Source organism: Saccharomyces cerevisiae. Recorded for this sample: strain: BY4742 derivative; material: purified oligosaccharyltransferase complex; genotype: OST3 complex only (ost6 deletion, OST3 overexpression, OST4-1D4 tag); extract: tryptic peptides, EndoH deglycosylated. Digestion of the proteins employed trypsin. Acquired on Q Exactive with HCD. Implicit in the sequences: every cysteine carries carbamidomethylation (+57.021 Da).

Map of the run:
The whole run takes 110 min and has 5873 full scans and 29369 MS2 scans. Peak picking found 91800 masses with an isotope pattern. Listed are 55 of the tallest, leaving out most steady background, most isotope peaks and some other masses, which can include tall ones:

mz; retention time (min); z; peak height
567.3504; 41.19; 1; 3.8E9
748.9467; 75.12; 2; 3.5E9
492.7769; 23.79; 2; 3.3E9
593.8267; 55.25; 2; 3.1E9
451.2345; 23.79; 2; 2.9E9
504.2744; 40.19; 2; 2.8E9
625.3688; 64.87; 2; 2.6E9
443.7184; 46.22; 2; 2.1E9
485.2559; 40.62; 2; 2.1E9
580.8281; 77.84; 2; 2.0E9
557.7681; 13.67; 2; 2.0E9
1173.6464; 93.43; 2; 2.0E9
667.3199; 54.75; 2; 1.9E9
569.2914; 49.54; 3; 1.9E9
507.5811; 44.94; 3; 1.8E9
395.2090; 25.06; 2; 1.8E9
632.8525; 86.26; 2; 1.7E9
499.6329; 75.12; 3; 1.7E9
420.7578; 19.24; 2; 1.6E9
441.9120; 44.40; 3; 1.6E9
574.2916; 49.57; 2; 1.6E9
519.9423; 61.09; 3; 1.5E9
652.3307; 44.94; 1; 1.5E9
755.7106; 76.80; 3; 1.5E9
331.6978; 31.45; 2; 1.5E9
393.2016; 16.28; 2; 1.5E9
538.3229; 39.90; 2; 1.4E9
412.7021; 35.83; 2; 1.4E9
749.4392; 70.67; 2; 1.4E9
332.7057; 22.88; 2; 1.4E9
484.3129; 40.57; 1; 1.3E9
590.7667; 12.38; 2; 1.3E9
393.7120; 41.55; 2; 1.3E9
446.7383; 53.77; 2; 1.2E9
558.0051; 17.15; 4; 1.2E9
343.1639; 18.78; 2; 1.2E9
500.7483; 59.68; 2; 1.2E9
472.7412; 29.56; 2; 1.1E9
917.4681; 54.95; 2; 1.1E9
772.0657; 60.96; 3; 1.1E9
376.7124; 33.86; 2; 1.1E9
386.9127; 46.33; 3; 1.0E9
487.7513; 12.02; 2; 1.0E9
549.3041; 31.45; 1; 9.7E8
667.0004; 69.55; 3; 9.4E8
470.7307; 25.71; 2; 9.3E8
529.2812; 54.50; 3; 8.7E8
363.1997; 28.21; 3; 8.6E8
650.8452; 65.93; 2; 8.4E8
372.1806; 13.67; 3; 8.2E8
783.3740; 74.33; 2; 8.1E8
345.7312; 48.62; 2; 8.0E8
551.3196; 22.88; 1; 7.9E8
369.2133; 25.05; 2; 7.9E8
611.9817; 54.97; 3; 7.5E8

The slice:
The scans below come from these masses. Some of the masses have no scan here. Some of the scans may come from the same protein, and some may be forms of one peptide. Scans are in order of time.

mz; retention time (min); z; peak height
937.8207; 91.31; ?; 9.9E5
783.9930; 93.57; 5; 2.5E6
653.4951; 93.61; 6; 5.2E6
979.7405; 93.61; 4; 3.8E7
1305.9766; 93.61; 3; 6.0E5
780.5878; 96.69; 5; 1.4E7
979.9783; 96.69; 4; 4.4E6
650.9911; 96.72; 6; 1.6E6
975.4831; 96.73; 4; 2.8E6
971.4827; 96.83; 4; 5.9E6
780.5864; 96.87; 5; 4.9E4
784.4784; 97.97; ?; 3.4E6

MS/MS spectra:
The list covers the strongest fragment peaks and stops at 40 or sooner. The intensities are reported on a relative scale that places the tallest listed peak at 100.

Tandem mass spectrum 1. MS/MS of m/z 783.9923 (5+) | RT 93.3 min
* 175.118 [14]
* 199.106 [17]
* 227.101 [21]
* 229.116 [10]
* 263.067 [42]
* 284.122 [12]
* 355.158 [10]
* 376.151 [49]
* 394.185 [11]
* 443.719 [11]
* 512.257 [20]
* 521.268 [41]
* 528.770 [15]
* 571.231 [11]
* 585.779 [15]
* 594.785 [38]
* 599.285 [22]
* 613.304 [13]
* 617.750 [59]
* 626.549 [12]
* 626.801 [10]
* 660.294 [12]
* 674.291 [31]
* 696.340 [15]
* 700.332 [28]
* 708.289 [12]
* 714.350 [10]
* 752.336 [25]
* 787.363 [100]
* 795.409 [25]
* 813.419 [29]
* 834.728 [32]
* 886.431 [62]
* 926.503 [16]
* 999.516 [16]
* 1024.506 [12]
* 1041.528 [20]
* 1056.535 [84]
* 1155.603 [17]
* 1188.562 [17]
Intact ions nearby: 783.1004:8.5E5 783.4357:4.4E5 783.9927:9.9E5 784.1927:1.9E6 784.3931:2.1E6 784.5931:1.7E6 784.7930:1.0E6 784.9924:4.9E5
Ions assigned: 175.118: y1, 512.257: y4, 599.285: y5, 700.332: y6, 787.363: y7, 394.185: y7^2, 886.431: y8, 443.719: y8^2, 999.516: y9, 1056.535: y10, 528.770: y10^2, 1155.603: y11, 834.728: y23^3, 613.304: b5, 714.350: b6, 813.419: b7, 926.503: b8, 1041.528: b9, 521.268: b9^2, 1188.562: b10, 594.785: b10^2, 696.340: b6-H2O, 795.409: b7-H2O, 1024.506: b9-NH3, 585.779: b10-H2O^2, 199.106: int. PE-CO, 227.101: int. PE, 229.116: int. LD, 263.067: int. DM(ox), 284.122: int. PEG, 355.158: int. PEGA, 376.151: int. LDM(ox), 571.231: int. PEGATD
Interpretation: QTHFVTVLDM(ox)LLPEGATDHYFTDLVGLVSTSHAER
Match confidence: 90%

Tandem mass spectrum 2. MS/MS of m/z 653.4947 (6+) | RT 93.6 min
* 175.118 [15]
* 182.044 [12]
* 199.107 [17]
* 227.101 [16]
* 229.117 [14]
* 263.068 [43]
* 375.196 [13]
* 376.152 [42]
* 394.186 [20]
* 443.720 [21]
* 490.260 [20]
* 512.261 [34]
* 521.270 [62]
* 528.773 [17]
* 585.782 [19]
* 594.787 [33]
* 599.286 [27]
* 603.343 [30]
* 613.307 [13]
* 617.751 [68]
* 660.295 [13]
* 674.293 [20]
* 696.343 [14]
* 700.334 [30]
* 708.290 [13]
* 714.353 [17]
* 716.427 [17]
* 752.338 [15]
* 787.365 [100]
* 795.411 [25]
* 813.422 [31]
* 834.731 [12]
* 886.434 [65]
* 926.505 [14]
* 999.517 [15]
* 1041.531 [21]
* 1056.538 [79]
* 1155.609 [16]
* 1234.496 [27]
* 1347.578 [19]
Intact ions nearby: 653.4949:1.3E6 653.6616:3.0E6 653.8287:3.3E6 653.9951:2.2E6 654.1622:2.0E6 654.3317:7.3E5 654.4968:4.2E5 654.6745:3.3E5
Same neutral mass as scan 1, at another charge and at about the same time. The peaks in common include that scan's y7^2, y8, y8^2, y9, y10, y10^2, y11 and y23^3.
Ions assigned: 175.118: y1, 375.196: y3, 599.286: y5, 700.334: y6, 787.365: y7, 394.186: y7^2, 886.434: y8, 443.720: y8^2, 999.517: y9, 1056.538: y10, 528.773: y10^2, 1155.609: y11, 834.731: y23^3, 613.307: b5, 714.353: b6, 813.422: b7, 926.505: b8, 1041.531: b9, 521.270: b9^2, 594.787: b10^2, 696.343: b6-H2O, 795.411: b7-H2O, 585.782: b10-H2O^2, 199.107: int. PE-CO, 227.101: int. PE, 229.117: int. LD, 263.068: int. DM(ox), 376.152: int. LDM(ox)
Interpretation: QTHFVTVLDM(ox)LLPEGATDHYFTDLVGLVSTSHAER
Match confidence: 98%

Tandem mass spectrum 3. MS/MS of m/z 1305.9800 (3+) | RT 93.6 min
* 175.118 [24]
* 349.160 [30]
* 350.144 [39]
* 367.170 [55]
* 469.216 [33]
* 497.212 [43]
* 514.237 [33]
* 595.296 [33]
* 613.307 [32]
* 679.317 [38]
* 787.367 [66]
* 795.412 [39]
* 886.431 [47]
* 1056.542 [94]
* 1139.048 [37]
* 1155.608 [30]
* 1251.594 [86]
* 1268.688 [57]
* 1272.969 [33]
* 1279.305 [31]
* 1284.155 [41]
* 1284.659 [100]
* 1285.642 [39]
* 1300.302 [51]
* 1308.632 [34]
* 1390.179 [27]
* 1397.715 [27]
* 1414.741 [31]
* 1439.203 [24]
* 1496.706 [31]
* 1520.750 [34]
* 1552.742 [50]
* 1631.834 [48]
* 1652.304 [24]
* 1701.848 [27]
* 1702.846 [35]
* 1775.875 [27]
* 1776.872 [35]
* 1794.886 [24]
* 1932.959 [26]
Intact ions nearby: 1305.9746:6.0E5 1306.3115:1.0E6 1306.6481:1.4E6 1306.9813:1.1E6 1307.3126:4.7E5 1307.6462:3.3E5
Same neutral mass as scan 2, in a different charge state and at about the same time. The peaks in common include scan 2's b5, y1, y7, y8, y10 and y11.
Ions assigned: 175.118: y1, 787.367: y7, 886.431: y8, 1056.542: y10, 1155.608: y11, 1268.688: y12, 1631.834: y15, 1794.886: y16, 1251.594: y23^2, 1652.304: y30^2, 1701.848: y31^2, 367.170: b3, 514.237: b4, 613.307: b5, 1414.741: b12, 1702.846: b31^2, 1776.872: y16-H2O, 349.160: b3-H2O, 350.144: b3-NH3, 497.212: b4-NH3, 595.296: b5-H2O, 795.412: b7-H2O, 1397.715: b12-NH3, 1300.302: p-NH3^3
Interpretation: QTHFVTVLDM(ox)LLPEGATDHYFTDLVGLVSTSHAER
Match confidence: 90%

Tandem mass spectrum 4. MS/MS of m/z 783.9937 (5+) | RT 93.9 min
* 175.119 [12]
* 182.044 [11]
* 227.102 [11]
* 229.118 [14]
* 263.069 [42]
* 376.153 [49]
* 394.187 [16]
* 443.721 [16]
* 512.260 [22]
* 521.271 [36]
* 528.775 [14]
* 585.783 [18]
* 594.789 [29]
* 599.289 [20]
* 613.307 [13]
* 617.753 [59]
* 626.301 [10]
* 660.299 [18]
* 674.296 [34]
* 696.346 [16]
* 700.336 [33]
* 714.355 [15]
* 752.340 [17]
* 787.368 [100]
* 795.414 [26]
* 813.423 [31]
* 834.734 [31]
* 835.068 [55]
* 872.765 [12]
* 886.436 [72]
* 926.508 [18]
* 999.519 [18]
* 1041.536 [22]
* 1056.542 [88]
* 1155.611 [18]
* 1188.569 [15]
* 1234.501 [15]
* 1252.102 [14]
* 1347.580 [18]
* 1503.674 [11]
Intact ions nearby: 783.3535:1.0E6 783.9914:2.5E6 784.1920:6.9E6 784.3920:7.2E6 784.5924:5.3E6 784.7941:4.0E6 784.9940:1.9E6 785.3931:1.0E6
The same precursor as scan 1. The peaks in common include scan 1's y7^2, y8, y8^2, y9, y10, y10^2, y11 and y23^3.
Ions assigned: 175.119: y1, 512.260: y4, 599.289: y5, 700.336: y6, 787.368: y7, 394.187: y7^2, 886.436: y8, 443.721: y8^2, 999.519: y9, 1056.542: y10, 528.775: y10^2, 1155.611: y11, 834.734: y23^3, 613.307: b5, 714.355: b6, 813.423: b7, 926.508: b8, 1041.536: b9, 521.271: b9^2, 1188.569: b10, 594.789: b10^2, 696.346: b6-H2O, 795.414: b7-H2O, 585.783: b10-H2O^2, 227.102: int. PE, 229.118: int. LD, 263.069: int. DM(ox), 376.153: int. LDM(ox), 835.068: y23^3+i
Interpretation: QTHFVTVLDM(ox)LLPEGATDHYFTDLVGLVSTSHAER
Match confidence: 90%

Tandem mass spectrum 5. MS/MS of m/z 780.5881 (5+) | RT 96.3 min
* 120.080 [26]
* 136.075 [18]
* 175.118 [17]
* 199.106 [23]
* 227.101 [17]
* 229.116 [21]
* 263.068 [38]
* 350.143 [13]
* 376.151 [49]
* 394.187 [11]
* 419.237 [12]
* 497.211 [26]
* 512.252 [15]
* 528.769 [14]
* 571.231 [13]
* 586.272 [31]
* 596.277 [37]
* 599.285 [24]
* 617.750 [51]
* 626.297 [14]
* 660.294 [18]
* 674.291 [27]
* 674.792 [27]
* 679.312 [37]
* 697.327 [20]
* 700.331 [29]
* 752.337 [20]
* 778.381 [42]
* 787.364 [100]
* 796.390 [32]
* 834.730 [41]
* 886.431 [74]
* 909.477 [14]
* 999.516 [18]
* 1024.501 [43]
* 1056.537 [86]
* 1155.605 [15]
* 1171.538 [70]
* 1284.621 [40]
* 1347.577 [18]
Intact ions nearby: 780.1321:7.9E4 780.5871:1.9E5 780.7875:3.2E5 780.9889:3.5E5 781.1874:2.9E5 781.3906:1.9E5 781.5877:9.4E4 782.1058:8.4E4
Compared with scan 3, this peptide measures about 17.01 Da lighter. Recurring here: scan 3's y1, y7, y8, y10 and y11. Moved by the same mass: that scan's b4 to 497.211.
Ions assigned: 175.118: y1, 512.252: y4, 599.285: y5, 700.331: y6, 787.364: y7, 394.187: y7^2, 886.431: y8, 999.516: y9, 1056.537: y10, 528.769: y10^2, 1155.605: y11, 834.730: y23^3, 350.143: b3, 497.211: b4, 596.277: b5, 697.327: b6, 796.390: b7, 909.477: b8, 1024.501: b9, 1171.538: b10, 586.272: b10^2, 1284.621: b11, 679.312: b6-H2O, 778.381: b7-H2O, 199.106: int. PE-CO, 227.101: int. PE, 229.116: int. LD, 263.068: int. DM(ox), 376.151: int. LDM(ox), 571.231: int. PEGATD, 120.080: imm(F), 136.075: imm(Y)
Interpretation: (pyro)-QTHFVTVLDM(ox)LLPEGATDHYFTDLVGLVSTSHAER
Match confidence: 99%

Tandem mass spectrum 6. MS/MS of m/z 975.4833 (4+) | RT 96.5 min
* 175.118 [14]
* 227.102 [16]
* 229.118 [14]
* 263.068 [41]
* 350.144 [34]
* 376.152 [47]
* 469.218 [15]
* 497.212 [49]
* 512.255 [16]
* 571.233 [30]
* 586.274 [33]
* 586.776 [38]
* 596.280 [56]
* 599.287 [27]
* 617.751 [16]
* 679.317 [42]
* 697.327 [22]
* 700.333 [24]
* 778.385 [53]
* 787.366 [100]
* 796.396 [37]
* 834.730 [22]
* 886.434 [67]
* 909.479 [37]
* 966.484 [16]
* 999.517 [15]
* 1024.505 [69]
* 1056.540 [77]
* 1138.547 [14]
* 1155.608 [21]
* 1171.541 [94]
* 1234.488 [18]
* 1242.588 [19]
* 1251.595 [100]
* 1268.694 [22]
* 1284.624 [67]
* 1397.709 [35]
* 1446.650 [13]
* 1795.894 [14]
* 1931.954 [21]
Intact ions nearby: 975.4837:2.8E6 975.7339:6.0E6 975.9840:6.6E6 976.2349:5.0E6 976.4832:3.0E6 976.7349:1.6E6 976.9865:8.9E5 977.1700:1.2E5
The same neutral mass as scan 5, in a different charge state and at about the same time. Recurring here: scan 5's y5, y6, y7, y8, y9, y10, y11 and y23^3.
Ions assigned: 175.118: y1, 512.255: y4, 599.287: y5, 700.333: y6, 787.366: y7, 886.434: y8, 999.517: y9, 1056.540: y10, 1155.608: y11, 1268.694: y12, 1931.954: y17, 966.484: y17^2, 1138.547: y21^2, 1251.595: y23^2, 834.730: y23^3, 350.144: b3, 497.212: b4, 596.280: b5, 697.327: b6, 796.396: b7, 909.479: b8, 1024.505: b9, 1171.541: b10, 586.274: b10^2, 1284.624: b11, 1397.709: b12, 1242.588: y23-H2O^2, 679.317: b6-H2O, 778.385: b7-H2O, 469.218: a4, 227.102: int. PE, 229.118: int. LD, 263.068: int. DM(ox), 376.152: int. LDM(ox), 571.233: int. PEGATD, 586.776: b10^2+i
Interpretation: (pyro)-QTHFVTVLDM(ox)LLPEGATDHYFTDLVGLVSTSHAER
Match confidence: 99%

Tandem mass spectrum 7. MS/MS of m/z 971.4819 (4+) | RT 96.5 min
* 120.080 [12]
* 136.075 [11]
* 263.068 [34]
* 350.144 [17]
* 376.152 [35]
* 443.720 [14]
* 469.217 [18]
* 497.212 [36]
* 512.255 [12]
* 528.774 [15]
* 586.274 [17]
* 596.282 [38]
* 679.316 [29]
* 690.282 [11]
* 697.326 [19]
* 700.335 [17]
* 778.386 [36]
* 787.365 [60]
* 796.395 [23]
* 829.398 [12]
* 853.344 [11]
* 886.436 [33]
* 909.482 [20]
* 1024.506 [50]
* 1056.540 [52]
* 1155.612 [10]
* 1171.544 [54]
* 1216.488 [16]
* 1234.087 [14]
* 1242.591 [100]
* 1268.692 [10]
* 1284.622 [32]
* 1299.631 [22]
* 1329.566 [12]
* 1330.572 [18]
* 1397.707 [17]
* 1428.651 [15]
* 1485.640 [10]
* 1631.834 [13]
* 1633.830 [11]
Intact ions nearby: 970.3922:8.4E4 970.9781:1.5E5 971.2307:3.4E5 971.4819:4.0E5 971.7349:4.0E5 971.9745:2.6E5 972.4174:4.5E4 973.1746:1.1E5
Relative to scan 6, the neutral mass is about 16.01 Da lighter. The peaks in common include scan 6's b9, y4, y6, y7, y8, y10, y11 and y12.
Ions assigned: 512.255: y4, 700.335: y6, 787.365: y7, 886.436: y8, 443.720: y8^2, 1056.540: y10, 528.774: y10^2, 1155.612: y11, 1268.692: y12, 1631.834: y15, 350.144: b3, 497.212: b4, 596.282: b5, 697.326: b6, 796.395: b7, 909.482: b8, 1024.506: b9, 1242.591: y23-H2O^2, 1299.631: y24-NH3^2, 679.316: b6-H2O, 778.386: b7-H2O, 469.217: a4, 120.080: imm(F), 136.075: imm(Y)
Interpretation: (pyro)-QTHFVTVLDMLLPEGATDHYFTDLVGLVSTSHAER
Match confidence: 90%

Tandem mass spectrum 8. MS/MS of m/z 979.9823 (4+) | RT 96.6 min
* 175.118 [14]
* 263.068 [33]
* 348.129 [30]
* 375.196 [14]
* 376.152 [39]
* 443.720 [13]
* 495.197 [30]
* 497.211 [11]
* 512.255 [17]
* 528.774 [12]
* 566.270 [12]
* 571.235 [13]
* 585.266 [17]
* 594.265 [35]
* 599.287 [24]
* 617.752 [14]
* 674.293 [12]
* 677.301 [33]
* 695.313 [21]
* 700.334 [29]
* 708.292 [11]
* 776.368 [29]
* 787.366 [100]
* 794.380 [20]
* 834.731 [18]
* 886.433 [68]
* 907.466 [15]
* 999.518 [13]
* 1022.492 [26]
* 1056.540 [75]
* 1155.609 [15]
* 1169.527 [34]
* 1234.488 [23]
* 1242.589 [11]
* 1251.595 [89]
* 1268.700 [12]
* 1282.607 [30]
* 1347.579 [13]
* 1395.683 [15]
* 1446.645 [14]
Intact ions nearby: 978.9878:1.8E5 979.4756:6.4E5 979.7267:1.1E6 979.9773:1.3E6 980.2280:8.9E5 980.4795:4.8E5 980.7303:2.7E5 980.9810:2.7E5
Ions assigned: 175.118: y1, 375.196: y3, 512.255: y4, 599.287: y5, 700.334: y6, 787.366: y7, 886.433: y8, 443.720: y8^2, 999.518: y9, 1056.540: y10, 528.774: y10^2, 1155.609: y11, 1268.700: y12, 1251.595: y23^2, 834.731: y23^3, 1242.589: y23-H2O^2, 497.211: b4-H2O, 263.068: int. DM(ox), 376.152: int. LDM(ox), 571.235: int. PEGATD
Interpretation: Q(deam)THFVTVLDM(ox)LLPEGATDHYFTDLVGLVSTSHAER
Match confidence: 50%
Other possibilities: QTHFVTVLDM(ox)LLPEGATDHYFTDLVGLVSTSHAER via the M+1 peak [40%]

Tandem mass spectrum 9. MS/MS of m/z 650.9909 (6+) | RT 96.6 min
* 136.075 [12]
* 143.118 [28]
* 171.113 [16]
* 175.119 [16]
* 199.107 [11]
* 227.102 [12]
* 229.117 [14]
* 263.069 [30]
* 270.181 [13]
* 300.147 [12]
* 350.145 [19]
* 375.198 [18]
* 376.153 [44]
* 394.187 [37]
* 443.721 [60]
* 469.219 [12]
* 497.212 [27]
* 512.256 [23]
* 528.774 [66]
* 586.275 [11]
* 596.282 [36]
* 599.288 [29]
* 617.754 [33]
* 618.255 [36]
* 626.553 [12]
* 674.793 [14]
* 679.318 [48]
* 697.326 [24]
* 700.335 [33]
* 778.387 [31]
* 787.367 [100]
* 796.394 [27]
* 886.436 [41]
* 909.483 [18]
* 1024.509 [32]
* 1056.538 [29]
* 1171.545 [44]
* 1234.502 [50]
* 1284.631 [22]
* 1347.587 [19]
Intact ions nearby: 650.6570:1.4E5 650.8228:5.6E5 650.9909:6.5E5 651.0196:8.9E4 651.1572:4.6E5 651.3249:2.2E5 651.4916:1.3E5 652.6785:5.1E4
Relative to scan 3, this peptide measures about 15.02 Da lighter. The peaks in common include scan 3's y1, y7, y8 and y10.
Ions assigned: 175.119: y1, 375.198: y3, 512.256: y4, 599.288: y5, 300.147: y5^2, 700.335: y6, 787.367: y7, 394.187: y7^2, 886.436: y8, 443.721: y8^2, 1056.538: y10, 528.774: y10^2, 350.145: b3-H2O, 497.212: b4-H2O, 596.282: b5-H2O, 697.326: b6-H2O, 796.394: b7-H2O, 909.483: b8-H2O, 1024.509: b9-H2O, 143.118: int. GL-CO, 171.113: int. GL, 199.107: int. PE-CO, 227.102: int. PE, 229.117: int. LD, 270.181: int. LVG, 136.075: imm(Y)
Interpretation: Q(deam)THFVTVLDMLLPEGATDHYFTDLVGLVSTSHAER
Match confidence: 55%

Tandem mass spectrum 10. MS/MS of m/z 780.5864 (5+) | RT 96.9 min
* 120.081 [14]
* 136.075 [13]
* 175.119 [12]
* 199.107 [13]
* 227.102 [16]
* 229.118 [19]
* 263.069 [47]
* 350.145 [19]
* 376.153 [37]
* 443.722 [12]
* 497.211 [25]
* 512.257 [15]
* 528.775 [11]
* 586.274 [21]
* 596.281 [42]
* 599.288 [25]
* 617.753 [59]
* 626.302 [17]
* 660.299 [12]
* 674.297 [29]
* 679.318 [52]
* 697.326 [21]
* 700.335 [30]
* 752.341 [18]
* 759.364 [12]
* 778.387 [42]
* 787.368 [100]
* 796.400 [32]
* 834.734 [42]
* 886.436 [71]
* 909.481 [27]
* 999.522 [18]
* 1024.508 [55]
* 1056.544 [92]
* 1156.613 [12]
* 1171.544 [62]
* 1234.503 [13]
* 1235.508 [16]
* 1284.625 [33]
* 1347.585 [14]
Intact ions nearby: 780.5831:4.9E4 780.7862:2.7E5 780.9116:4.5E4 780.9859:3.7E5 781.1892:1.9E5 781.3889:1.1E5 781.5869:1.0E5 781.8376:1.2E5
Same neutral mass as scan 6, in a different charge state and at about the same time. The peaks in common include that scan's y4, y5, y6, y7, y8, y9, y10 and y23^3.
Ions assigned: 175.119: y1, 512.257: y4, 599.288: y5, 700.335: y6, 787.368: y7, 886.436: y8, 443.722: y8^2, 999.522: y9, 1056.544: y10, 528.775: y10^2, 759.364: y21^3, 834.734: y23^3, 350.145: b3, 497.211: b4, 596.281: b5, 697.326: b6, 796.400: b7, 909.481: b8, 1024.508: b9, 1171.544: b10, 586.274: b10^2, 1284.625: b11, 679.318: b6-H2O, 778.387: b7-H2O, 199.107: int. PE-CO, 227.102: int. PE, 229.118: int. LD, 263.069: int. DM(ox), 376.153: int. LDM(ox), 120.081: imm(F), 136.075: imm(Y)
Interpretation: (pyro)-QTHFVTVLDM(ox)LLPEGATDHYFTDLVGLVSTSHAER
Match confidence: 99%

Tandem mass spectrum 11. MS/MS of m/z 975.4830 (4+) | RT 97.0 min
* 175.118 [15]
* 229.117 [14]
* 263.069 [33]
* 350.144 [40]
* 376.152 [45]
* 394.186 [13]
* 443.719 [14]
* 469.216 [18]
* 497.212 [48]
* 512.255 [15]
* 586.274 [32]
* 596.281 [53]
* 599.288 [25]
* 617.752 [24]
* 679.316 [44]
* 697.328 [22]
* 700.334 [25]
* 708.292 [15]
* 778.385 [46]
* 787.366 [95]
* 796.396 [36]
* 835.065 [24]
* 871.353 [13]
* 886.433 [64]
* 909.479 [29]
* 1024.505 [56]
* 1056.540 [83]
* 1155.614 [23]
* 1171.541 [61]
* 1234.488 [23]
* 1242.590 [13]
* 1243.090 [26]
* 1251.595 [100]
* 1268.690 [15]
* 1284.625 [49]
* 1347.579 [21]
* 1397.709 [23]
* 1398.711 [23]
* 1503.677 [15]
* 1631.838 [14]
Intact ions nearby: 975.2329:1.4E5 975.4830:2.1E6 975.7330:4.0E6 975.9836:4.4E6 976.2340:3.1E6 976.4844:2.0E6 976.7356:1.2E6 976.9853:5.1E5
Same precursor as scan 6. Shared peaks include scan 6's y5, y6, y7, y8, y10, y11, y12 and y23^2.
Ions assigned: 175.118: y1, 512.255: y4, 599.288: y5, 700.334: y6, 787.366: y7, 394.186: y7^2, 886.433: y8, 443.719: y8^2, 1056.540: y10, 1155.614: y11, 1268.690: y12, 1631.838: y15, 1251.595: y23^2, 350.144: b3, 497.212: b4, 596.281: b5, 697.328: b6, 796.396: b7, 909.479: b8, 1024.505: b9, 1171.541: b10, 586.274: b10^2, 1284.625: b11, 1397.709: b12, 1242.590: y23-H2O^2, 1243.090: y23-NH3^2, 679.316: b6-H2O, 778.385: b7-H2O, 469.216: a4, 229.117: int. LD, 263.069: int. DM(ox), 376.152: int. LDM(ox), 1398.711: b12+i
Interpretation: (pyro)-QTHFVTVLDM(ox)LLPEGATDHYFTDLVGLVSTSHAER
Match confidence: 99%

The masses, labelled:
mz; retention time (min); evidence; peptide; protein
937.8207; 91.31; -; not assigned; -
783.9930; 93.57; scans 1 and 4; QTHFVTVLDM(ox)LLPEGATDHYFTDLVGLVSTSHAER; OST1
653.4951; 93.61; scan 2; QTHFVTVLDM(ox)LLPEGATDHYFTDLVGLVSTSHAER; OST1
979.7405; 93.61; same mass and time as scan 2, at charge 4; QTHFVTVLDM(ox)LLPEGATDHYFTDLVGLVSTSHAER; OST1
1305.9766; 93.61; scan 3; QTHFVTVLDM(ox)LLPEGATDHYFTDLVGLVSTSHAER; OST1
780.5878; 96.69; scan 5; (pyro)-QTHFVTVLDM(ox)LLPEGATDHYFTDLVGLVSTSHAER; OST1
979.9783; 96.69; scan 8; Q(deam)THFVTVLDM(ox)LLPEGATDHYFTDLVGLVSTSHAER (uncertain); OST1
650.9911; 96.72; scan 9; Q(deam)THFVTVLDMLLPEGATDHYFTDLVGLVSTSHAER (uncertain); OST1, if the peptide is right
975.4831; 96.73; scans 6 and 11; (pyro)-QTHFVTVLDM(ox)LLPEGATDHYFTDLVGLVSTSHAER; OST1
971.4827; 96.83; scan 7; (pyro)-QTHFVTVLDMLLPEGATDHYFTDLVGLVSTSHAER; OST1
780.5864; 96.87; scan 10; (pyro)-QTHFVTVLDM(ox)LLPEGATDHYFTDLVGLVSTSHAER; OST1
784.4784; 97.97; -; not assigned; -